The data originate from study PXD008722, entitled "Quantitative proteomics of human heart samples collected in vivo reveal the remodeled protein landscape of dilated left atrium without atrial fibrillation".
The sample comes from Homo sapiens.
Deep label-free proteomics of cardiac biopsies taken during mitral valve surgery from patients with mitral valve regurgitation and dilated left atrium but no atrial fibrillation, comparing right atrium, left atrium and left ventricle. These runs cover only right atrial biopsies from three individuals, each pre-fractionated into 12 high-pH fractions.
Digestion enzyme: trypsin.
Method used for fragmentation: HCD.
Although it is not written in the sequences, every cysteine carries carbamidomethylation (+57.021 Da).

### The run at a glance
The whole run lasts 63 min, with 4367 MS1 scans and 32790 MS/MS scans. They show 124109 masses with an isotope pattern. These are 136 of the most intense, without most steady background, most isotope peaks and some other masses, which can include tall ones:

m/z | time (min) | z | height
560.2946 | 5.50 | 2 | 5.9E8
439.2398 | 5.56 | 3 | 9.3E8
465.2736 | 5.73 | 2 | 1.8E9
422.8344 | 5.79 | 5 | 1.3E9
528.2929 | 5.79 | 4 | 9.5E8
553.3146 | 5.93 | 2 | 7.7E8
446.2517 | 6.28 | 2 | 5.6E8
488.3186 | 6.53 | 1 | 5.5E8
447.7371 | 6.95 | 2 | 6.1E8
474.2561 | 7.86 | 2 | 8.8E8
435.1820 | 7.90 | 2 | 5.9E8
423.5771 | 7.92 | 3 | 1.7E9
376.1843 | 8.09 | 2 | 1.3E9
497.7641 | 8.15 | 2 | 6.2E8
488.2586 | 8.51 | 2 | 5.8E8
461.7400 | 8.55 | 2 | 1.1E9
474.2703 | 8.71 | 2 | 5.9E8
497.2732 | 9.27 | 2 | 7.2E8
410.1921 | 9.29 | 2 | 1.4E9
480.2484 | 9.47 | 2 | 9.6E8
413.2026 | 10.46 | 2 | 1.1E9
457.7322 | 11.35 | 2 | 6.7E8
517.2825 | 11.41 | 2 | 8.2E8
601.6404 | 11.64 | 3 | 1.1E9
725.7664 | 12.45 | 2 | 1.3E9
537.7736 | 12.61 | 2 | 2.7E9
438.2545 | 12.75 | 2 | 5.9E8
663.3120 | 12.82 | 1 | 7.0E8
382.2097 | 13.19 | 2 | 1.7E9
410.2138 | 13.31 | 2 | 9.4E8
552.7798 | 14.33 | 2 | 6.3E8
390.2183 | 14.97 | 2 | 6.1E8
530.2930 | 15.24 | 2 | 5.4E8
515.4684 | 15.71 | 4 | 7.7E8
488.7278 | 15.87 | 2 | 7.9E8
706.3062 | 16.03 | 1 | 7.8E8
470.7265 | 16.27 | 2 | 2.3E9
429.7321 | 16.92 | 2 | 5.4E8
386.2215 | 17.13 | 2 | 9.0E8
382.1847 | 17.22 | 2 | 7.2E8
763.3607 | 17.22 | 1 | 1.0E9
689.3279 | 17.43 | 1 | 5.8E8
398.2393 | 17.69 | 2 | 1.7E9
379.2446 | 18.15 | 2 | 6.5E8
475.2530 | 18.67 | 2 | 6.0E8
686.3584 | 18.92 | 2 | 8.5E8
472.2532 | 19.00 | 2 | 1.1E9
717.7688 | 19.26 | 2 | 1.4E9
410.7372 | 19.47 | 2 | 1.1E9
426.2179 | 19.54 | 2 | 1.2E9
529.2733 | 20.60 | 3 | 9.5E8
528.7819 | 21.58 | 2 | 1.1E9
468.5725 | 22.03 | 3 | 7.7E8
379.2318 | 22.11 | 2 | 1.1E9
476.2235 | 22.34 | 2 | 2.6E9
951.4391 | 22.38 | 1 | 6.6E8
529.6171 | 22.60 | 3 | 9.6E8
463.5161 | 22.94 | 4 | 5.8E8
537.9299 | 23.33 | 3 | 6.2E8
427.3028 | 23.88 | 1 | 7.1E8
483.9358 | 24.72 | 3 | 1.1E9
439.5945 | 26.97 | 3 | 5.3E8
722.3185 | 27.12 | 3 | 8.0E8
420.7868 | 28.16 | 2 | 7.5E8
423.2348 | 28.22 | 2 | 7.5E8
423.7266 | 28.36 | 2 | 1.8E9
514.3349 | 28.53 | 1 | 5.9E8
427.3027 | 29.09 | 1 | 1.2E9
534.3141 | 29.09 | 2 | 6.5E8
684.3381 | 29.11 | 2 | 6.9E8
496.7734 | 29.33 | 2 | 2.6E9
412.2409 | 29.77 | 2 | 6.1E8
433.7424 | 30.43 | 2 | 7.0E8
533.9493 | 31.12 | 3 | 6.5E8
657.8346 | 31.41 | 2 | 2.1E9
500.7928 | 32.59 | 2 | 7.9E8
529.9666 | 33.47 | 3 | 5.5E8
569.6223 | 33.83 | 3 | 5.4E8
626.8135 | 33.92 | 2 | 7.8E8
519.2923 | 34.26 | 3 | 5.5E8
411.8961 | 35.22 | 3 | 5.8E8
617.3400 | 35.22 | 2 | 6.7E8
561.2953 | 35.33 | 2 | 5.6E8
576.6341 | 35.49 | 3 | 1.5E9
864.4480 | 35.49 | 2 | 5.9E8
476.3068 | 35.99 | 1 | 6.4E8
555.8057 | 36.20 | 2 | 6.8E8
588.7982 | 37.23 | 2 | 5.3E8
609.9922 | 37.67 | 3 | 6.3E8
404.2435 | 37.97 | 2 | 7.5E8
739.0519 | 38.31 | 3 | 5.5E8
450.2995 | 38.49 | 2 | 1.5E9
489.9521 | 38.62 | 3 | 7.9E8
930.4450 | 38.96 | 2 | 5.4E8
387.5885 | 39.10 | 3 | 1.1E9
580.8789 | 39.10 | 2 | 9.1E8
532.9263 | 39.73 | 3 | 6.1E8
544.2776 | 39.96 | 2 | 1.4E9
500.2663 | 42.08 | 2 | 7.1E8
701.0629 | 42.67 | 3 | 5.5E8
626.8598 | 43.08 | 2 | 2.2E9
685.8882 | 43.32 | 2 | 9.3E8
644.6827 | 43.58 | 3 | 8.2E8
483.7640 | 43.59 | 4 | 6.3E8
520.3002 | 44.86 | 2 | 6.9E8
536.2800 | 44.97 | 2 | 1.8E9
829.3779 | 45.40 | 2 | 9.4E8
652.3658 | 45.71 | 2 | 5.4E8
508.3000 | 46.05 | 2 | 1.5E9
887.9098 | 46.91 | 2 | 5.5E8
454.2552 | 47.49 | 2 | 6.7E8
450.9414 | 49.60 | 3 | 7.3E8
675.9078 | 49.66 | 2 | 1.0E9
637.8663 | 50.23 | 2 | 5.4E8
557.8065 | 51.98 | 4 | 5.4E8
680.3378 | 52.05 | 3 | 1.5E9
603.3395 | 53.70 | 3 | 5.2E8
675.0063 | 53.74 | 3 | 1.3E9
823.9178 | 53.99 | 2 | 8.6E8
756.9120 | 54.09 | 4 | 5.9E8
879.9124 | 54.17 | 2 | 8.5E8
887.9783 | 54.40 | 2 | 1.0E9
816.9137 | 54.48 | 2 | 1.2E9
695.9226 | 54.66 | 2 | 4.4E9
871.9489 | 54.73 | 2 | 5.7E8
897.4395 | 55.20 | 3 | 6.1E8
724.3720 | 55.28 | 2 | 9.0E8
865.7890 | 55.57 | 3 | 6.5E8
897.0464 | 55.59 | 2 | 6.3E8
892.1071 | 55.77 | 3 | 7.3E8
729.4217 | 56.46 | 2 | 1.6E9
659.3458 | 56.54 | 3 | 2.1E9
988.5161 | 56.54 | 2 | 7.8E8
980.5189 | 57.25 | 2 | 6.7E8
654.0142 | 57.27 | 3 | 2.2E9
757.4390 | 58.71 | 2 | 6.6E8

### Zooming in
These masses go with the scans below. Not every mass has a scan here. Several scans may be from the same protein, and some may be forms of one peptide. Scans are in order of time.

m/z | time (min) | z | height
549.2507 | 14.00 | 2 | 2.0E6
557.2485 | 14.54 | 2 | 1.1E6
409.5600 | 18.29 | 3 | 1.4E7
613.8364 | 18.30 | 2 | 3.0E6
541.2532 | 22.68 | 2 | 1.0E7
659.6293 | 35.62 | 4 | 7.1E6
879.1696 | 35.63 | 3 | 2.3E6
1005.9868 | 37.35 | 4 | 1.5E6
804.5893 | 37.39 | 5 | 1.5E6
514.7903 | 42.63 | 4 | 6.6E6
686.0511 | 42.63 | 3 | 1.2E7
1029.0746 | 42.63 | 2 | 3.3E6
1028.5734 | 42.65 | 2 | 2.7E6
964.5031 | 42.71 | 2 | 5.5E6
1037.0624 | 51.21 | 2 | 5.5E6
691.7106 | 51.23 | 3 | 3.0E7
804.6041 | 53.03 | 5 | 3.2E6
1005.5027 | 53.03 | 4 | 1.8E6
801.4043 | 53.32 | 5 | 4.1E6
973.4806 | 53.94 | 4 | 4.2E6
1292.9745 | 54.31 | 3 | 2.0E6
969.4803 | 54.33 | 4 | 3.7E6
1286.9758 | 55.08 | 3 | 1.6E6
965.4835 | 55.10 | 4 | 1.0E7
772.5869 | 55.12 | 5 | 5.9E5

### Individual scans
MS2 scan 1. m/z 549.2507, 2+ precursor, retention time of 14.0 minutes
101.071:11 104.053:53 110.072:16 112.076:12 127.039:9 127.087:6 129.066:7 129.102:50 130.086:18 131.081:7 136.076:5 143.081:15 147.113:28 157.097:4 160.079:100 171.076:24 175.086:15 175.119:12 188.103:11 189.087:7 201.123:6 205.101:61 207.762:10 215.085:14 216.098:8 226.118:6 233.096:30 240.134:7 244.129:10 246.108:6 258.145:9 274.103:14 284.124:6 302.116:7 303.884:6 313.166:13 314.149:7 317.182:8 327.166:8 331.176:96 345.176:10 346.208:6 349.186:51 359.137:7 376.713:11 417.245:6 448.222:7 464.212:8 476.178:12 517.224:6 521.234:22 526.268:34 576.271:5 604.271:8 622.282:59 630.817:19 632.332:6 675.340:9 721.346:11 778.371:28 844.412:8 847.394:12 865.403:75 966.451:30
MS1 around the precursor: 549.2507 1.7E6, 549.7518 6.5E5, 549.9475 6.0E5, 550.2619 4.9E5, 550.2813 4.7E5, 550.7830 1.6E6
Peptide call: MTSGVTGDW(+15.99)K, very likely, 90%
Peak annotations:
* 331.176 = y2-18
* 865.403 = y8
* 205.101 = a2
* 622.282 = y5
* 104.053 = imm M
* 349.186 = y2
* 129.102 = y1-18
* 233.096 = b2
* 966.451 = y9
* 147.113 = y1
* 778.371 = y7
* 171.076 = int. TS-18
* 521.234 = y4
* 130.086 = y1-17
* 215.085 = b2-18
* 274.103 = int. TGD
* 476.178 = int. TGDW(+15.99)
* 847.394 = y8-18
* 721.346 = y6
* 244.129 = int. SGV
* 345.176 = int. TSGV
* 258.145 = int. GVT
* 464.212 = y3
* 604.271 = y5-18
* 302.116 = b3-18
* 189.087 = int. TS
* 359.137 = b4-18
* 240.134 = int. GVT-18
* 201.123 = int. VT
* 246.108 = int. TSG
* 226.118 = int. SGV-18
* 157.097 = int. GV

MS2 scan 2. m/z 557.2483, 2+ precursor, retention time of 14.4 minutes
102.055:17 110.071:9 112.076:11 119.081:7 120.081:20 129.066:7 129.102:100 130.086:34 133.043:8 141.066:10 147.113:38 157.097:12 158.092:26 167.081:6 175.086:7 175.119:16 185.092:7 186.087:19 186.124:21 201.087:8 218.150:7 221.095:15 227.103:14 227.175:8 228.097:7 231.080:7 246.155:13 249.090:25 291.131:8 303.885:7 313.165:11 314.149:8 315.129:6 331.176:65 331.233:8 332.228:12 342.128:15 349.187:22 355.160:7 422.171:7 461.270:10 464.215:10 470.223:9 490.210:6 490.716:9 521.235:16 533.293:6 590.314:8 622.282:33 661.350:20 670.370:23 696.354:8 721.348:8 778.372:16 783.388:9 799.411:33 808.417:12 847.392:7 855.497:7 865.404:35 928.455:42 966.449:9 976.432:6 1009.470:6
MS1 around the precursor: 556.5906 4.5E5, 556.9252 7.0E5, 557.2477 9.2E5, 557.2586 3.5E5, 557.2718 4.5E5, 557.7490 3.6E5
Against scan 1, this peptide measures about 16.00 Da heavier. The peaks in common include scan 1's y2, y3, y4, y5, y6, y7, y8 and y9. Shifted by that mass: that scan's b2 to 249.090.
Peptide call: M(+15.99)TSGVTGDW(+15.99)K, very likely, 90%
Peak annotations:
* 129.102 = y1-18
* 331.176 = y2-18
* 147.113 = y1
* 865.404 = y8
* 130.086 = y1-17
* 622.282 = y5
* 249.090 = b2
* 349.187 = y2
* 521.235 = y4
* 778.372 = y7
* 221.095 = a2
* 464.215 = y3
* 966.449 = y9
* 721.348 = y6
* 847.392 = y8-18
* 231.080 = b2-18
* 185.092 = b2-64

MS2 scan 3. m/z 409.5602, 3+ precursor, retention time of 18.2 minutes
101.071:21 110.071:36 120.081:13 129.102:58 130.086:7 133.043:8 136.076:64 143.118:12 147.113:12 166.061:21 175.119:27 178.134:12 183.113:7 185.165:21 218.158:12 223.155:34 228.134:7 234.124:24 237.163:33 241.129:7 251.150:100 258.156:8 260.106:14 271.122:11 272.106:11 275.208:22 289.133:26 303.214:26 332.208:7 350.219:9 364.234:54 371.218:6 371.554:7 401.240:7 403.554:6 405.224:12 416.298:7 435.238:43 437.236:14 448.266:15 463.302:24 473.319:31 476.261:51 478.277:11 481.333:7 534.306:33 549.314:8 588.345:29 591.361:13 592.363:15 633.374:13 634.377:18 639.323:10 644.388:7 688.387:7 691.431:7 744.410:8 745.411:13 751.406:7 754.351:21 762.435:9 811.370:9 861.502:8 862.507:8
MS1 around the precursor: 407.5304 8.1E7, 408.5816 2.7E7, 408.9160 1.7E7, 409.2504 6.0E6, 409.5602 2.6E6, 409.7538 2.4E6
Peptide call: TRFAYDGLKR, near certain, 99%
Peak annotations:
* 136.076 = imm Y
* 476.261 = b4
* 237.163 = y4(2+)
* 473.319 = y4
* 588.345 = y5
* 175.119 = y1
* 303.214 = y2
* 754.351 = b6
* 448.266 = a4
* 120.081 = imm F
* 405.224 = b3
* 639.323 = b5
* 811.370 = b7
* 258.156 = b2
* 241.129 = b2-17
* 751.406 = y6
* 416.298 = y3
* 403.554 = prec-18(3+)
Likely co-fragmented peptide: LHIVQVVCKK/3 at m/z 408.58, with y1 147.113, b2 251.150, y2 275.208, b3 364.234, y3 435.238, b4 463.302, y4 534.306, b5 591.361, y5 633.374

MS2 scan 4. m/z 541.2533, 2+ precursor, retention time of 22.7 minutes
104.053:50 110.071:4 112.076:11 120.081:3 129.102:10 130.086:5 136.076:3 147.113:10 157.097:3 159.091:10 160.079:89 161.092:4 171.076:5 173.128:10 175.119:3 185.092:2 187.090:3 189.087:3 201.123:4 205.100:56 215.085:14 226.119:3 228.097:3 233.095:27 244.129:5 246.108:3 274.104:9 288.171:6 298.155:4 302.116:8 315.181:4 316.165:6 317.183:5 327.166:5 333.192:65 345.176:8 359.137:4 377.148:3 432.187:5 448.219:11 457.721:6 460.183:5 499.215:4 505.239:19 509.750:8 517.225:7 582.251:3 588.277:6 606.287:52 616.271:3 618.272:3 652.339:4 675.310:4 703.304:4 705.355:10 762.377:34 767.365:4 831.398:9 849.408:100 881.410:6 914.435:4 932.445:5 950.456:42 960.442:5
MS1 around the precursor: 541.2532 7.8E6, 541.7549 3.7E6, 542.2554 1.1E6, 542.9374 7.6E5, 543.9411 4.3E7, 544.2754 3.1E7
Relative to scan 1, the neutral mass is about 15.99 Da lighter. Recurring here: scan 1's b2 and y1. Shifted by that mass: that scan's y2 to 333.192, y3 to 448.219, y4 to 505.239, y5 to 606.287, y6 to 705.355.
Peptide call: MTSGVTGDWK, near certain, 99%
Peak annotations:
* 849.408 = y8
* 333.192 = y2
* 205.100 = a2
* 606.287 = y5
* 104.053 = imm M
* 950.456 = y9
* 762.377 = y7
* 233.095 = b2
* 505.239 = y4
* 215.085 = b2-18
* 448.219 = y3
* 705.355 = y6
* 129.102 = y1-18
* 159.091 = imm W
* 147.113 = y1
* 173.128 = int. VT-28
* 831.398 = y8-18
* 274.104 = int. TGD
* 302.116 = b3-18
* 345.176 = int. TSGV
* 316.165 = y2-17
* 588.277 = y5-18
* 171.076 = int. TS-18
* 460.183 = int. TGDW
* 244.129 = int. SGV
* 932.445 = y9-18
* 130.086 = y1-17
* 161.092 = int. TS-28
* 201.123 = int. VT
* 359.137 = b4-18
* 315.181 = y2-18
* 377.148 = b4
* 157.097 = int. GV
* 189.087 = int. TS
* 246.108 = int. TSG
* 226.119 = int. SGV-18
* 228.097 = int. TSG-18
* 616.271 = b7-18

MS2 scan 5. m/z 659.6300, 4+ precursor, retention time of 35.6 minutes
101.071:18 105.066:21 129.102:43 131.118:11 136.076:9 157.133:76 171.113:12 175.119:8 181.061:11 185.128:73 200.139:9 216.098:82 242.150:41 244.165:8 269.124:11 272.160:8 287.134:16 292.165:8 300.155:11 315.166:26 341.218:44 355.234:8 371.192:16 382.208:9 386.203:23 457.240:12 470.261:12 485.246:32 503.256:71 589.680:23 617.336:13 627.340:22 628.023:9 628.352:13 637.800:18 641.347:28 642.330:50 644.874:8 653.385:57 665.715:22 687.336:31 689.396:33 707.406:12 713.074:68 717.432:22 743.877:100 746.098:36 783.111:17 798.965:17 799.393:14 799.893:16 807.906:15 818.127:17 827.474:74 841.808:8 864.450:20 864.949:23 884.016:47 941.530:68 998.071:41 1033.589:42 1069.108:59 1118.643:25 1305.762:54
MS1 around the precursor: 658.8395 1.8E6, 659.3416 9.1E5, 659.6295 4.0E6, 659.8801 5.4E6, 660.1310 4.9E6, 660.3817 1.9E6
Peptide call: IASQVAALDLGYKPGVEAIRKNPPK, near certain, 99%
Peak annotations:
* 216.098 = int. SQ
* 157.133 = a2
* 827.474 = y15(2+)
* 185.128 = b2
* 713.074 = y20(3+)
* 941.530 = y17(2+)
* 1069.108 = y20(2+)
* 653.385 = y12(2+)
* 1305.762 = y12
* 884.016 = y16(2+)
* 341.218 = y3
* 129.102 = y1-18
* 1033.589 = y19(2+)
* 242.150 = int. VAA
* 998.071 = y18(2+)
* 746.098 = y21(3+)
* 689.396 = y19(3+)
* 315.166 = int. SQV
* 1118.643 = y21(2+)
* 589.680 = y16(3+)
* 386.203 = int. ASQV
* 717.432 = y13(2+)
* 665.715 = y18(3+)
* 101.071 = imm Q
* 798.965 = y14(2+)
* 287.134 = int. ASQ
* 371.192 = int. AALD
* 628.352 = y17(3+) M+1
* 171.113 = y3(2+)
* 269.124 = int. ASQ-18
* 300.155 = int. ALD
* 136.076 = imm Y
* 382.208 = b4-18
* 628.023 = y17(3+)
* 644.874 = y12-17(2+)
* 272.160 = b3
* 292.165 = int. YK
* 355.234 = int. VAAL
* 244.165 = y2

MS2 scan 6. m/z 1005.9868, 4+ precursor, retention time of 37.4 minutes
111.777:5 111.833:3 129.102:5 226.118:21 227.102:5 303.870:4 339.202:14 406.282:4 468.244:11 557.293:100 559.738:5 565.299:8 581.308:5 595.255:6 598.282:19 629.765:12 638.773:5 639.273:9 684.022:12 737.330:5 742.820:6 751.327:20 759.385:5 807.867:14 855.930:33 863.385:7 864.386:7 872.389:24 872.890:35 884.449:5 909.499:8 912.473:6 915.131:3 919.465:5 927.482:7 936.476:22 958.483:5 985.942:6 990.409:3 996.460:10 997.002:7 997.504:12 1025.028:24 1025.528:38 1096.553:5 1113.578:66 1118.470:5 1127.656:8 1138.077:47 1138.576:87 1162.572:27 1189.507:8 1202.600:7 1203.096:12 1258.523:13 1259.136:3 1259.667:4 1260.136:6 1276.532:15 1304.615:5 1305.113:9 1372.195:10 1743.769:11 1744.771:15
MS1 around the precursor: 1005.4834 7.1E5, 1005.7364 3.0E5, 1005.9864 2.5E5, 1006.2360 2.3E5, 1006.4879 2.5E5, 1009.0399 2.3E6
Peptide call: CPEHLTDHGAASPQLEPEPQIPSGQLDPGPRPPSYSR with an M+3 precursor, very likely, 90%
Peak annotations:
* 557.293 = y10(2+)
* 1138.576 = y21(2+) M+1
* 1113.578 = y10
* 1138.077 = y21(2+)
* 1025.528 = y19(2+) M+1
* 872.890 = b16(2+) M+1
* 855.930 = y16(2+)
* 872.389 = b16(2+)
* 1025.028 = y19(2+)
* 226.118 = int. PQ
* 751.327 = b14(2+)
* 598.282 = int. PSGQLD
* 1276.532 = b12
* 1744.771 = b16 M+1
* 339.202 = int. PQL
* 807.867 = b15(2+)
* 1258.523 = b12-18
* 1203.096 = y22(2+) M+1
* 629.765 = b12-18(2+)
* 468.244 = int. PQLE
* 1743.769 = b16
* 639.273 = b12(2+) M+1
* 565.299 = int. PQLEP
* 1189.507 = b11
* 1202.600 = y22(2+)
* 863.385 = b16-18(2+)
* 912.473 = y17(2+)
* 742.820 = b14-17(2+)
* 595.255 = b11(2+)
* 1096.553 = y10-17
* 1118.470 = b10
* 559.738 = b10(2+)
* 638.773 = b12(2+)
* 227.102 = int. PE
* 1259.136 = y23(2+)
* 990.409 = b8

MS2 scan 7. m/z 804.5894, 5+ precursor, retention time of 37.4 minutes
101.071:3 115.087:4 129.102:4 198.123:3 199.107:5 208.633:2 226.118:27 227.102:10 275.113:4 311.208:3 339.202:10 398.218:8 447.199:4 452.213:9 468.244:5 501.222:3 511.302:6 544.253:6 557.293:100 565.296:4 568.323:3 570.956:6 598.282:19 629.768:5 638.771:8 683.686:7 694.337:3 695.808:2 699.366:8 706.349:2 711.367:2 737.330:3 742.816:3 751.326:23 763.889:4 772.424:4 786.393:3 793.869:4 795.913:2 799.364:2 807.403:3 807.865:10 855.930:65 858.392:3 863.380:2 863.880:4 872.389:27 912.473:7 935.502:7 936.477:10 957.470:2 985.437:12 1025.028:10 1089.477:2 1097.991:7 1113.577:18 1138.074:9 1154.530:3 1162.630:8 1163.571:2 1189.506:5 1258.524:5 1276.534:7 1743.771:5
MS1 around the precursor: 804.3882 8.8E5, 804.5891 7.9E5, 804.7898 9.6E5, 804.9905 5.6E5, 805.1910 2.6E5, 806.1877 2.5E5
Peptide call: CPEHLTDHGAASPQLEPEPQIPSGQLDPGPRPPSYSR with an M+1 precursor, very likely, 90%
Peak annotations:
* 557.293 = y10(2+)
* 855.930 = y16(2+)
* 226.118 = int. PQ
* 872.389 = b16(2+)
* 751.326 = b14(2+)
* 598.282 = int. PSGQLD
* 1113.577 = y10
* 985.437 = b18(2+)
* 339.202 = int. PQL
* 1025.028 = y19(2+)
* 227.102 = int. PE
* 807.865 = b15(2+)
* 452.213 = int. PEPQ
* 1138.074 = y21(2+)
* 638.771 = b12(2+)
* 1097.991 = b20(2+)
* 683.686 = y19(3+)
* 1276.534 = b12
* 912.473 = y17(2+)
* 570.956 = y16(3+)
* 629.768 = b12-18(2+)
* 468.244 = int. PQLE
* 1743.771 = b16
* 199.107 = int. PE-28
* 1258.524 = b12-18
* 1189.506 = b11
* 763.889 = y14(2+)
* 863.880 = b16-17(2+)
* 565.296 = int. PQLEP
* 198.123 = int. PQ-28
* 694.337 = int. PQLEPE
* 1154.530 = b21(2+)
* 742.816 = b14-17(2+)
* 501.222 = b14(3+)
* 101.071 = imm Q
* 807.403 = y15(2+)
* 863.380 = b16-18(2+)
* 1089.477 = b20-17(2+)
* 706.349 = y6

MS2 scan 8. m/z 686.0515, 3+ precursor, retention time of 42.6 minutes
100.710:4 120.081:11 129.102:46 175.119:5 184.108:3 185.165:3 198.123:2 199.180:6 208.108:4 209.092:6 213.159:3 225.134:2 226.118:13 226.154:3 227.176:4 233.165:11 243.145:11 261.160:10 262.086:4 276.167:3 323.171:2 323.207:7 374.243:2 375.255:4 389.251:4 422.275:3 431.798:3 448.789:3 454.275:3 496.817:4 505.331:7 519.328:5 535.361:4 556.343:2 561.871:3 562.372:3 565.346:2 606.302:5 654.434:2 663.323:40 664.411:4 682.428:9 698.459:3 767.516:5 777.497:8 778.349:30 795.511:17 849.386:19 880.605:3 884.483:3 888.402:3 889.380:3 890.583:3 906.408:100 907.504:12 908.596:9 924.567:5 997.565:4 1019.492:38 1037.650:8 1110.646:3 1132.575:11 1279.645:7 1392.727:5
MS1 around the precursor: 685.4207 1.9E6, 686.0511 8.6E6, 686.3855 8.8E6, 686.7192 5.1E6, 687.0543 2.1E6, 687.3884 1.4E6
Peptide call: KNPPKVLFLLGADGGCITR, near certain, 99%
Peak annotations:
* 906.408 = y9
* 663.323 = y6
* 1019.492 = y10
* 778.349 = y7
* 849.386 = y8
* 226.118 = b2-17
* 907.504 = y17(2+)
* 243.145 = b2
* 1132.575 = y11
* 120.081 = imm F
* 233.165 = int. LF-28
* 261.160 = int. LF
* 682.428 = int. PPKVLF
* 1037.650 = b9
* 777.497 = b7
* 323.207 = int. PPK
* 1279.645 = y12
* 199.180 = int. LL-28
* 175.119 = y1
* 1392.727 = y13
* 606.302 = y5
* 924.567 = b8
* 519.328 = b9(2+)
* 389.251 = y3
* 664.411 = b6
* 227.176 = int. LL
* 535.361 = int. PPKVL
* 889.380 = y9-17
* 698.459 = int. PKVLFL
* 276.167 = y2
* 888.402 = y9-18
* 185.165 = int. VL-28
* 226.154 = int. PK
* 422.275 = int. PPKV
* 213.159 = int. VL
* 454.275 = b8-17(2+)
* 565.346 = b5
* 323.171 = b3-17
* 374.243 = int. LFL
* 225.134 = b2-18

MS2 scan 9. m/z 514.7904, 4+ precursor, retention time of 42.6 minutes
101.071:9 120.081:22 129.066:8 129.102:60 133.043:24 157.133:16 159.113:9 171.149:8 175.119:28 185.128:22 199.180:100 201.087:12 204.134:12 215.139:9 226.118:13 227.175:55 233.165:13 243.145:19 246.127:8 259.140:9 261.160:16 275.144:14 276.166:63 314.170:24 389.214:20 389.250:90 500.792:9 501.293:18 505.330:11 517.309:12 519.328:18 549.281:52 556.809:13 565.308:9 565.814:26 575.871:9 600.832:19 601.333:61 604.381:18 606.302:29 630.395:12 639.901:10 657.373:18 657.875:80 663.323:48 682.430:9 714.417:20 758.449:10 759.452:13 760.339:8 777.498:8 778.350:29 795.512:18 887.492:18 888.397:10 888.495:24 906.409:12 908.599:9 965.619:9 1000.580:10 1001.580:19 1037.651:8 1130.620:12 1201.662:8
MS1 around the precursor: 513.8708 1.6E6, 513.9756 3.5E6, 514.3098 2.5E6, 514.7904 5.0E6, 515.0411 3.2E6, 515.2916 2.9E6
Same neutral mass as scan 8, in a different charge state and at about the same time. Recurring here: that scan's b9(2+), y1, y2, y3, y5, y6, y7 and y9.
Peptide call: KNPPKVLFLLGADGGCITR, near certain, 99%
Peak annotations:
* 389.250 = y3
* 276.166 = y2
* 549.281 = y4
* 663.323 = y6
* 606.302 = y5
* 778.350 = y7
* 175.119 = y1
* 133.043 = imm C(cam)
* 120.081 = imm F
* 243.145 = b2
* 604.381 = b11(2+)
* 519.328 = b9(2+)
* 275.144 = y4(2+)
* 226.118 = b2-17
* 906.409 = y9
* 888.397 = y9-18
* 639.901 = b12(2+)
* 259.140 = y2-17
* 575.871 = b10(2+)
* 682.430 = int. PPKVLF
* 1037.651 = b9
* 760.339 = y7-18
* 777.498 = b7
Likely co-fragmented peptide: ILLAELEQLKGQGK/3 at m/z 513.98, with y2 204.134, b2 227.175, y4 389.214, y5 517.309, y6 630.395, y7 758.449, y8 887.492, y9 1000.580

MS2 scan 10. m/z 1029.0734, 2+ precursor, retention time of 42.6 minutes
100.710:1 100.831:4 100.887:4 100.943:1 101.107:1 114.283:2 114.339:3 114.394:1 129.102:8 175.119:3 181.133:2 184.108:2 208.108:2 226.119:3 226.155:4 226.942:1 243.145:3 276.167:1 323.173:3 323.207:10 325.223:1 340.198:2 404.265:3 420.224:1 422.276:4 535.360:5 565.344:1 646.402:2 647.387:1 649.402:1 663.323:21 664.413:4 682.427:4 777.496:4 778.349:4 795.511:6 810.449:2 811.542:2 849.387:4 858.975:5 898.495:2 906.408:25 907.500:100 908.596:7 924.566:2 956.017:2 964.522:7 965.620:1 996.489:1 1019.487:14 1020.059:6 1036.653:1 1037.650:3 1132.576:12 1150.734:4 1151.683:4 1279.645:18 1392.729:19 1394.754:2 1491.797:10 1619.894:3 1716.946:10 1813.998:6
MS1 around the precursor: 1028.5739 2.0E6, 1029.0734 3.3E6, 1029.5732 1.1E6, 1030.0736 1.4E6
Peptide call: KNPPKVLFLLGADGGCITR with an M+1 precursor, near certain, 99%
Peak annotations:
* 907.500 = y17(2+)
* 906.408 = y9
* 663.323 = y6
* 1392.729 = y13
* 1279.645 = y12
* 1019.487 = y10
* 1132.576 = y11
* 1491.797 = y14
* 1716.946 = y16
* 323.207 = int. PPK
* 964.522 = y18(2+)
* 1813.998 = y17
* 1020.059 = prec-17(2+)
* 535.360 = int. PPKVL
* 858.975 = y16(2+)
* 682.427 = int. PPKVLF
* 1150.734 = b10
* 849.387 = y8
* 422.276 = int. PPKV
* 778.349 = y7
* 664.413 = b6
* 226.155 = int. PK
* 777.496 = b7
* 1037.650 = b9
* 1619.894 = y15
* 175.119 = y1
* 226.119 = b2-17
* 243.145 = b2
* 323.173 = b3-17
* 924.566 = b8
* 898.495 = y17-18(2+)
* 340.198 = b3
* 810.449 = y15(2+)
* 646.402 = b6-18
* 956.017 = y18-17(2+)
* 647.387 = b6-17
* 276.167 = y2
* 420.224 = b4-17
* 565.344 = b5
* 325.223 = int. PKV
* 101.107 = a1

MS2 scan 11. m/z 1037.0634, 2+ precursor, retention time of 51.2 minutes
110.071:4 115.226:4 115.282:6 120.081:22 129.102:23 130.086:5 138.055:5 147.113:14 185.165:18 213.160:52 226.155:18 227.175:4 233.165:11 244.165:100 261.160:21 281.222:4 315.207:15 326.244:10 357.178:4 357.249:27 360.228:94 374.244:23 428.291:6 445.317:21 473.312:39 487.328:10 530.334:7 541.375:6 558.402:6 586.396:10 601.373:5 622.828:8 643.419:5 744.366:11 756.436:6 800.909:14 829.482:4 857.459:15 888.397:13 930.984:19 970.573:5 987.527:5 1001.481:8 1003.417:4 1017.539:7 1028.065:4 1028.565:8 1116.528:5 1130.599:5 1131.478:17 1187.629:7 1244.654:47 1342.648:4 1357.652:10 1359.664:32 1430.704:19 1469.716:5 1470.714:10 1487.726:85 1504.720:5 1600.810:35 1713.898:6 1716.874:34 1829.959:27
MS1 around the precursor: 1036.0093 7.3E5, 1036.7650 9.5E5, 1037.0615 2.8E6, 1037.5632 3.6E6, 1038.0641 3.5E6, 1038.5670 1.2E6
Peptide call: VLFLLGADGGCITRQDLPK, near certain, 99%
Peak annotations:
* 244.165 = y2
* 360.228 = b3
* 1487.726 = y14
* 213.160 = b2
* 473.312 = b4
* 1600.810 = y15
* 1716.874 = b16
* 1359.664 = y12
* 357.249 = y3
* 1829.959 = b17
* 374.244 = int. LFL
* 129.102 = y1-18
* 120.081 = imm F
* 445.317 = a4
* 261.160 = int. LF
* 1430.704 = y13
* 930.984 = y17(2+)
* 185.165 = a2
* 226.155 = y2-18
* 857.459 = y16(2+)
* 800.909 = y15(2+)
* 147.113 = y1
* 744.366 = y14(2+)
* 233.165 = int. LF-28
* 586.396 = b5
* 487.328 = int. LFLL
* 1028.565 = prec-18(2+) M+1
* 622.828 = y11(2+)
* 1187.629 = y10
* 1713.898 = y16
* 558.402 = a5
* 756.436 = y6
* 987.527 = y18(2+)
* 1469.716 = y14-18
* 130.086 = y1-17
* 1130.599 = y9
* 643.419 = b6
* 970.573 = y8
* 829.482 = b8
* 357.178 = int. QDL
* 1028.065 = prec-18(2+)
* 1342.648 = y12-17
* 227.175 = int. LL

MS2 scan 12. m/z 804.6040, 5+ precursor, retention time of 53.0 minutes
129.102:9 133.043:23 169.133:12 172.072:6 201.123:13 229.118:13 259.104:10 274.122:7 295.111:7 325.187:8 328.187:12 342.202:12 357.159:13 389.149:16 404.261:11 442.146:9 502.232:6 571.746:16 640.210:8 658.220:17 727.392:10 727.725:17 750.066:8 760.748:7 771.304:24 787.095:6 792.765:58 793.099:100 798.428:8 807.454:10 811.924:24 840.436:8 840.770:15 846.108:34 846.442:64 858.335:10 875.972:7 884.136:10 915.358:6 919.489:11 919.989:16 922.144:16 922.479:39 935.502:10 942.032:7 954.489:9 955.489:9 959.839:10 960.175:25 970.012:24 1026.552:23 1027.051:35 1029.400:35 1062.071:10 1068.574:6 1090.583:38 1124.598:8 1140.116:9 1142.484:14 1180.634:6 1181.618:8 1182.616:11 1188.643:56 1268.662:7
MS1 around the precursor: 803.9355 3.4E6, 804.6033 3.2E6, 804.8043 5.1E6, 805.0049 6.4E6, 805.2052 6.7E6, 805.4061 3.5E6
Peptide call: M(+15.99)FM(+15.99)SELSGNIIDICPVGALTSKPYAFTARPWETRK, near certain, 99%
Peak annotations:
* 793.099 = y21(3+) M+1
* 846.442 = y22(3+) M+1
* 792.765 = y21(3+)
* 1188.643 = y21(2+)
* 922.479 = y24(3+) M+1
* 1090.583 = y19(2+)
* 1029.400 = b9
* 1027.051 = y17(2+) M+1
* 846.108 = y22(3+)
* 960.175 = y25(3+) M+1
* 811.924 = y13(2+)
* 970.012 = y16(2+)
* 771.304 = b6
* 133.043 = imm C(cam)
* 1026.552 = y17(2+)
* 658.220 = b5
* 727.725 = y19(3+) M+1
* 919.989 = y15(2+) M+1
* 922.144 = y24(3+)
* 389.149 = int. DIC
* 1142.484 = b10
* 357.159 = int. CPV
* 229.118 = int. ID
* 201.123 = int. LS
* 342.202 = int. IID
* 404.261 = y3
* 919.489 = y15(2+)
* 259.104 = int. SGN
* 1062.071 = y18(2+)
* 959.839 = y25(3+)
* 858.335 = b7
* 727.392 = y19(3+)
* 1140.116 = y20(2+)
* 442.146 = b3
* 129.102 = y1-18
* 798.428 = y6-18
* 325.187 = int. PVGA
* 640.210 = b5-18
* 1268.662 = y22(2+)
* 875.972 = y14(2+)
* 295.111 = b2
* 274.122 = int. IC
* 915.358 = b8
* 502.232 = int. IDIC
* 172.072 = int. GN

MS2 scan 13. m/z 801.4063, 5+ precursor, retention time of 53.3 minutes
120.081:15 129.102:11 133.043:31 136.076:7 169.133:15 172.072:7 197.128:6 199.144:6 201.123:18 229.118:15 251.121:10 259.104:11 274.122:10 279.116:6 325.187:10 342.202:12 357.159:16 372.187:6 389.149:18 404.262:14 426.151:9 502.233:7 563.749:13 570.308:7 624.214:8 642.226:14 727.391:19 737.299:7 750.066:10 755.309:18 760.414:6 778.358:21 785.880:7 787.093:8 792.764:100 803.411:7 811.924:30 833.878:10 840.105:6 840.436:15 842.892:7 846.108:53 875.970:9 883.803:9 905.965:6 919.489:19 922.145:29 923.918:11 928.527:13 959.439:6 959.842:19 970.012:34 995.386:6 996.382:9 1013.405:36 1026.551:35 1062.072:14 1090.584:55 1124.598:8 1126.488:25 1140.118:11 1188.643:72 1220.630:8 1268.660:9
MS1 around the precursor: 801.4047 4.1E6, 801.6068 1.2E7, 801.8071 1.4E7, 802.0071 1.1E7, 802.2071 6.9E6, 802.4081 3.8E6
Relative to scan 12, this peptide measures about 15.99 Da lighter. Recurring here: scan 12's y19(3+), y20(2+), y21(2+), y21(3+), y22(2+), y22(3+), y24(3+) and y25(3+). Moved by the same mass: scan 12's b2 to 279.116, b3 to 426.151, b5 to 642.226, b6 to 755.309, b9 to 1013.405.
Peptide call: MFM(+15.99)SELSGNIIDICPVGALTSKPYAFTARPWETRK, likely, 75%; else M(+15.99)FMSELSGNIIDICPVGALTSKPYAFTARPWETRK, long shot, 20%
The site of the modification is ambiguous.
Peak annotations under the best match:
* 792.764 = y21(3+)
* 1188.643 = y21(2+)
* 1090.584 = y19(2+)
* 846.108 = y22(3+)
* 1013.405 = b9
* 1026.551 = y17(2+)
* 970.012 = y16(2+)
* 133.043 = imm C(cam)
* 811.924 = y13(2+)
* 922.145 = y24(3+)
* 1126.488 = b10
* 727.391 = y19(3+)
* 919.489 = y15(2+)
* 959.842 = y25(3+)
* 389.149 = int. DIC
* 201.123 = int. LS
* 755.309 = b6
* 357.159 = int. CPV
* 229.118 = int. ID
* 120.081 = imm F
* 169.133 = int. PV-28
* 404.262 = y3
* 642.226 = b5
* 1062.072 = y18(2+)
* 342.202 = int. IID
* 1140.118 = y20(2+)
* 259.104 = int. SGN
* 129.102 = y1-18
* 274.122 = int. IC
* 251.121 = a2
* 325.187 = int. PVGA
* 883.803 = y23(3+)
* 426.151 = b3
* 996.382 = b9-17
* 875.970 = y14(2+)
* 1268.660 = y22(2+)
* 624.214 = b5-18
* 502.233 = int. IDIC
* 803.411 = y13-17(2+)
* 172.072 = int. GN
* 136.076 = imm Y
* 737.299 = b6-18
* 760.414 = y20(3+)
* 197.128 = int. PV
* 372.187 = int. LSGN
* 995.386 = b9-18
* 279.116 = b2

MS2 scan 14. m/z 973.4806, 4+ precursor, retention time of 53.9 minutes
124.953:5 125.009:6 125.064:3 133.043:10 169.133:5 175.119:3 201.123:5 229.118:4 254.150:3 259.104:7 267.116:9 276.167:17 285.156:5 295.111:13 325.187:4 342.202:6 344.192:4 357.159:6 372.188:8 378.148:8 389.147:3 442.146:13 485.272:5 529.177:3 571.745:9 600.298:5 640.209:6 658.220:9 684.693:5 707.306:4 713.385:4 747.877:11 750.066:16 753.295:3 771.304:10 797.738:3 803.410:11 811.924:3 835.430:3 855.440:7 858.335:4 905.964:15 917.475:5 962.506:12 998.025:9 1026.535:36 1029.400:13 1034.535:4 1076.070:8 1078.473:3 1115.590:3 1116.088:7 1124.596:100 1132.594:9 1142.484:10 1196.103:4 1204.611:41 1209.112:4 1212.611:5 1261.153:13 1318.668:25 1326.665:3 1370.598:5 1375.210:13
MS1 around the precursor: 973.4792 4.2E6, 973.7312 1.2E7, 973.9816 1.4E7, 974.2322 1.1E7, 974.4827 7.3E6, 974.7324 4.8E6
Compared with scan 12, this peptide measures about 128.09 Da lighter. Shared peaks include scan 12's b2, b3, b5, b6, b7, b9 and b10. Moved by the same mass, divided by the ion's charge: scan 12's y3 to 276.167 (y2 here), y13(2+) to 747.877 (y12(2+) here), y14(2+) to 811.924 (y13(2+) here), y15(2+) to 855.440 (y14(2+) here), y16(2+) to 905.964 (y15(2+) here).
Peptide call: M(+15.99)FM(+15.99)SELSGNIIDICPVGALTSKPYAFTARPWETR, near certain, 99%
Peak annotations:
* 1124.596 = y20(2+)
* 1204.611 = y21(2+)
* 1026.535 = y18(2+)
* 1318.668 = y23(2+)
* 276.167 = y2
* 750.066 = y20(3+)
* 905.964 = y15(2+)
* 1375.210 = y24(2+)
* 1261.153 = y22(2+)
* 1029.400 = b9
* 442.146 = b3
* 295.111 = b2
* 962.506 = y16(2+)
* 803.410 = y21(3+)
* 747.877 = y12(2+)
* 1142.484 = b10
* 771.304 = b6
* 133.043 = imm C(cam)
* 267.116 = a2
* 998.025 = y17(2+)
* 658.220 = b5
* 1076.070 = y19(2+)
* 378.148 = b3-64
* 372.188 = int. LSGN
* 855.440 = y14(2+)
* 259.104 = int. SGN
* 1116.088 = y20-17(2+)
* 640.209 = b5-18
* 357.159 = int. CPV
* 342.202 = int. IID
* 1370.598 = b12
* 684.693 = y18(3+)
* 201.123 = int. LS
* 285.156 = int. GNI
* 1196.103 = y21-17(2+)
* 229.118 = int. ID
* 858.335 = b7
* 707.306 = b6-64
* 325.187 = int. PVGA
* 1115.590 = y20-18(2+)
* 175.119 = y1
* 389.147 = int. DIC
* 529.177 = b4
* 811.924 = y13(2+)
* 254.150 = int. PVG
* 753.295 = b6-18

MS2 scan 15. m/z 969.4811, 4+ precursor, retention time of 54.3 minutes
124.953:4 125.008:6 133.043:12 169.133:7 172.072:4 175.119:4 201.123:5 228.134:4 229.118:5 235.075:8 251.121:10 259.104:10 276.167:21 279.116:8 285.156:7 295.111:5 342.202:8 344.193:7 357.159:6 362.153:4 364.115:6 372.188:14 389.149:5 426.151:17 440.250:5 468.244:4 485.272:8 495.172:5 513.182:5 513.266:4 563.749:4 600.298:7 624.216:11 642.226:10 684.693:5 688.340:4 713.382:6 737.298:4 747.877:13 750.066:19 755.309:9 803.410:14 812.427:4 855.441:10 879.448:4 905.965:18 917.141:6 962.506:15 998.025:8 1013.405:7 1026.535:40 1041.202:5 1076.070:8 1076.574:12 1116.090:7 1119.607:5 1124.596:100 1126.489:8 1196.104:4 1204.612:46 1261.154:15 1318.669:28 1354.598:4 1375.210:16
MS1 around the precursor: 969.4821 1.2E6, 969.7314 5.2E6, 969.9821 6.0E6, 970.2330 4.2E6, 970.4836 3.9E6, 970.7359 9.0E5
Relative to scan 14, the neutral mass is about 16.00 Da lighter. Recurring here: scan 14's y19(2+), y20(2+), y20(3+), y21(2+), y21(3+), y22(2+), y23(2+) and y24(2+). Shifted by that mass: that scan's b3 to 426.151, b4 to 513.182, b5 to 642.226, b6 to 755.309, b9 to 1013.405.
Peptide call: M(+15.99)FMSELSGNIIDICPVGALTSKPYAFTARPWETR, very likely, 85%; else MFM(+15.99)SELSGNIIDICPVGALTSKPYAFTARPWETR, long shot, 15%
The site of the modification is ambiguous.
Peak annotations under the best match:
* 1124.596 = y20(2+)
* 1204.612 = y21(2+)
* 1026.535 = y18(2+)
* 1318.669 = y23(2+)
* 276.167 = y2
* 750.066 = y20(3+)
* 905.965 = y15(2+)
* 426.151 = b3
* 1375.210 = y24(2+)
* 962.506 = y16(2+)
* 1261.154 = y22(2+)
* 803.410 = y21(3+)
* 372.188 = int. LSGN
* 747.877 = y12(2+)
* 133.043 = imm C(cam)
* 1076.574 = y19(2+) M+1
* 624.216 = b5-18
* 251.121 = int. FM-28
* 642.226 = b5
* 259.104 = int. SGN
* 855.441 = y14(2+)
* 755.309 = b6
* 998.025 = y17(2+)
* 1126.489 = b10
* 279.116 = int. FM
* 342.202 = int. IID
* 1076.070 = y19(2+)
* 1013.405 = b9
* 1116.090 = y20-17(2+)
* 285.156 = int. GNI
* 357.159 = int. CPV
* 917.141 = y24(3+)
* 201.123 = int. LS
* 684.693 = y18(3+)
* 229.118 = int. ID
* 389.149 = int. DIC
* 513.182 = b4
* 495.172 = b4-18
* 295.111 = b2
* 1196.104 = y21-17(2+)
* 172.072 = int. GN
* 175.119 = y1
* 1354.598 = b12
* 737.298 = b6-18
* 228.134 = int. NI
* 362.153 = b3-64
* 688.340 = y5
* 879.448 = y23(3+)

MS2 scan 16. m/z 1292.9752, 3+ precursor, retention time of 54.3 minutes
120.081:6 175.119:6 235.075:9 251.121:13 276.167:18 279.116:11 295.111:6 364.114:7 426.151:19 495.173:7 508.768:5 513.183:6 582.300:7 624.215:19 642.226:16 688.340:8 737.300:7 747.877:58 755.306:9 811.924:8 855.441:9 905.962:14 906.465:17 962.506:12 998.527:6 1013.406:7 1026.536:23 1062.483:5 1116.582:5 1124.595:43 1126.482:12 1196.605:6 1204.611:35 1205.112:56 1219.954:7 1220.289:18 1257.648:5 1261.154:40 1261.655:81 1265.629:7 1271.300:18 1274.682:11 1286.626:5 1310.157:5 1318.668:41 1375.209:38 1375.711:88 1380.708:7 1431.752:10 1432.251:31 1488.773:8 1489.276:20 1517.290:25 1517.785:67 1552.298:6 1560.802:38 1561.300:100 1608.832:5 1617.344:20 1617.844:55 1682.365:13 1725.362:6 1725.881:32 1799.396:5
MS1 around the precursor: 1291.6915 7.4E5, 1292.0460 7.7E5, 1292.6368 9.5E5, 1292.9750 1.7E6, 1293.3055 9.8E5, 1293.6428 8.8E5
Peptide call: MFM(+15.99)SELSGNIIDICPVGALTSKPYAFTARPWETR with an M+2 precursor, toss-up, 55%; else M(+15.99)FMSELSGNIIDICPVGALTSKPYAFTARPWETR with an M+2 precursor, toss-up, 40%
The site of the modification is ambiguous.
Peak annotations under the best match:
* 1561.300 = y28(2+) M+1
* 1375.711 = y24(2+) M+1
* 1261.655 = y22(2+) M+1
* 1517.785 = y27(2+) M+1
* 747.877 = y12(2+)
* 1205.112 = y21(2+) M+1
* 1617.844 = y29(2+) M+1
* 1124.595 = y20(2+)
* 1318.668 = y23(2+)
* 1261.154 = y22(2+)
* 1375.209 = y24(2+)
* 1560.802 = y28(2+)
* 1204.611 = y21(2+)
* 1432.251 = y25(2+) M+1
* 1517.290 = y27(2+)
* 1026.536 = y18(2+)
* 1617.344 = y29(2+)
* 1489.276 = y26(2+) M+1
* 426.151 = b3
* 624.215 = b5-18
* 276.167 = y2
* 906.465 = y15(2+) M+1
* 642.226 = b5
* 905.962 = y15(2+)
* 251.121 = a2
* 962.506 = y16(2+)
* 1126.482 = b10
* 279.116 = b2
* 1431.752 = y25(2+)
* 855.441 = y14(2+)
* 235.075 = int. M(+15.99)S
* 755.306 = b6
* 688.340 = y5
* 811.924 = y13(2+)
* 1488.773 = y26(2+)
* 364.114 = int. M(+15.99)SE
* 495.173 = b4-18
* 582.300 = y9(2+)
* 1013.406 = b9
* 737.300 = b6-18
* 1552.298 = y28-17(2+)
* 120.081 = imm F
* 175.119 = y1
* 295.111 = int. FM(+15.99)
* 513.183 = b4
* 508.768 = y8(2+)
* 1608.832 = y29-17(2+)
* 1286.626 = prec-17(3+)
* 1310.157 = y23-17(2+)

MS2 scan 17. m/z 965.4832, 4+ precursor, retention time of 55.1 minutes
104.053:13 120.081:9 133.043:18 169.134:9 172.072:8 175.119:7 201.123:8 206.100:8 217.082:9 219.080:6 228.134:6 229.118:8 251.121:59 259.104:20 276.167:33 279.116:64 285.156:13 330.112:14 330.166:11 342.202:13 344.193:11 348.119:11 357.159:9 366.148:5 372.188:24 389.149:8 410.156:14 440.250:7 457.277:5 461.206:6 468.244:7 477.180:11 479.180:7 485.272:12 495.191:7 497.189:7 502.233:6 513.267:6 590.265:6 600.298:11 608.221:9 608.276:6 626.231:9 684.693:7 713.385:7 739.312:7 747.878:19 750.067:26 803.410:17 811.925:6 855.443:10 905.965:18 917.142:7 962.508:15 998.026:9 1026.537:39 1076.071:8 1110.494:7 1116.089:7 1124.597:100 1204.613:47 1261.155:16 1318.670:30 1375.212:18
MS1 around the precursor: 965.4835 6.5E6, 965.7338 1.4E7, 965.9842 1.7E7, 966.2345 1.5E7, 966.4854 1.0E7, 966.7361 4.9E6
Relative to scan 15, the neutral mass is about 15.99 Da lighter. Shared peaks include that scan's y20(2+), y20(3+), y21(2+), y21(3+), y22(2+), y23(2+), y24(2+) and y24(3+). Shifted by that mass: scan 15's b2 to 279.116, b3 to 410.156, b4 to 497.189, b5 to 626.231, b6 to 739.312.
Peptide call: MFMSELSGNIIDICPVGALTSKPYAFTARPWETR, near certain, 99%
Peak annotations:
* 1124.597 = y20(2+)
* 279.116 = b2
* 251.121 = a2
* 1204.613 = y21(2+)
* 1026.537 = y18(2+)
* 276.167 = y2
* 1318.670 = y23(2+)
* 750.067 = y20(3+)
* 372.188 = int. LSGN
* 259.104 = int. SGN
* 747.878 = y12(2+)
* 905.965 = y15(2+)
* 133.043 = imm C(cam)
* 1375.212 = y24(2+)
* 803.410 = y21(3+)
* 1261.155 = y22(2+)
* 962.508 = y16(2+)
* 330.112 = int. MSE-18
* 410.156 = b3
* 104.053 = imm M
* 342.202 = int. IID
* 285.156 = int. GNI
* 330.166 = int. SEL
* 348.119 = int. MSE
* 855.443 = y14(2+)
* 120.081 = imm F
* 998.026 = y17(2+)
* 357.159 = int. CPV
* 626.231 = b5
* 217.082 = int. SE
* 608.221 = b5-18
* 1076.071 = y19(2+)
* 389.149 = int. DIC
* 201.123 = int. LS
* 172.072 = int. GN
* 229.118 = int. ID
* 175.119 = y1
* 479.180 = b4-18
* 1110.494 = b10
* 1116.089 = y20-17(2+)
* 917.142 = y24(3+)
* 495.191 = int. FMSE
* 684.693 = y18(3+)
* 739.312 = b6
* 497.189 = b4
* 461.206 = int. MSEL
* 228.134 = int. NI
* 219.080 = int. MS
* 811.925 = y13(2+)
* 502.233 = int. IDIC
* 366.148 = int. FMS

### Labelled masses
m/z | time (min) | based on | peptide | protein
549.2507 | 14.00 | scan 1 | MTSGVTGDW(+15.99)K | NDUFS1
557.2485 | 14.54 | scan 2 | M(+15.99)TSGVTGDW(+15.99)K | NDUFS1
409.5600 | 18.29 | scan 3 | TRFAYDGLKR | NDUFS1
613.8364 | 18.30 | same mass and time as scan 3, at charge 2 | TRFAYDGLKR | NDUFS1
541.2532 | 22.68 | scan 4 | MTSGVTGDWK | NDUFS1
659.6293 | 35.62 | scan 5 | IASQVAALDLGYKPGVEAIRKNPPK | NDUFS1
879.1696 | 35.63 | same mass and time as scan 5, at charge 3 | IASQVAALDLGYKPGVEAIRKNPPK | NDUFS1
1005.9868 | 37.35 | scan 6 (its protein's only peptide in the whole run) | CPEHLTDHGAASPQLEPEPQIPSGQLDPGPRPPSYSR with an M+3 precursor | EMILIN3 (rests on one peptide)
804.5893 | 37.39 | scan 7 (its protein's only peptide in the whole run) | CPEHLTDHGAASPQLEPEPQIPSGQLDPGPRPPSYSR with an M+1 precursor | EMILIN3 (rests on one peptide)
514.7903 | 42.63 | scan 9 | KNPPKVLFLLGADGGCITR | NDUFS1
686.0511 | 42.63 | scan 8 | KNPPKVLFLLGADGGCITR | NDUFS1
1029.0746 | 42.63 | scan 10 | KNPPKVLFLLGADGGCITR with an M+1 precursor | NDUFS1
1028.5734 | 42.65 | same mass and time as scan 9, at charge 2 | KNPPKVLFLLGADGGCITR | NDUFS1
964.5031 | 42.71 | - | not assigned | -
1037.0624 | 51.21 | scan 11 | VLFLLGADGGCITRQDLPK | NDUFS1
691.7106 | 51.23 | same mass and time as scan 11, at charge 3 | VLFLLGADGGCITRQDLPK | NDUFS1
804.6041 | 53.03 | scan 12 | M(+15.99)FM(+15.99)SELSGNIIDICPVGALTSKPYAFTARPWETRK | NDUFS1
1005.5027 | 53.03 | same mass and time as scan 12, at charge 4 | M(+15.99)FM(+15.99)SELSGNIIDICPVGALTSKPYAFTARPWETRK | NDUFS1
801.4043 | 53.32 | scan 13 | MFM(+15.99)SELSGNIIDICPVGALTSKPYAFTARPWETRK (site uncertain) | NDUFS1
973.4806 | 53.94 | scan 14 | M(+15.99)FM(+15.99)SELSGNIIDICPVGALTSKPYAFTARPWETR | NDUFS1
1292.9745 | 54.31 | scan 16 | MFM(+15.99)SELSGNIIDICPVGALTSKPYAFTARPWETR with an M+2 precursor (site uncertain) | NDUFS1
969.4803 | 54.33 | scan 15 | M(+15.99)FMSELSGNIIDICPVGALTSKPYAFTARPWETR (site uncertain) | NDUFS1
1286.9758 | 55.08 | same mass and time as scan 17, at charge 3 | MFMSELSGNIIDICPVGALTSKPYAFTARPWETR | NDUFS1
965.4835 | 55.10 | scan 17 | MFMSELSGNIIDICPVGALTSKPYAFTARPWETR | NDUFS1
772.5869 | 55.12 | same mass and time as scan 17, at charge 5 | MFMSELSGNIIDICPVGALTSKPYAFTARPWETR | NDUFS1

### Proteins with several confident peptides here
- Scans 1, 2, 3, 4, 5, 8, 9, 10, 11, 12, 13, 14, 15, 16 and 17: 7 peptides of NADH-ubiquinone oxidoreductase 75 kDa subunit, mitochondrial (NDUFS1, P28331). These scans cover residues 213-247, 290-299, 502-511 and 519-562 of its 727 residues.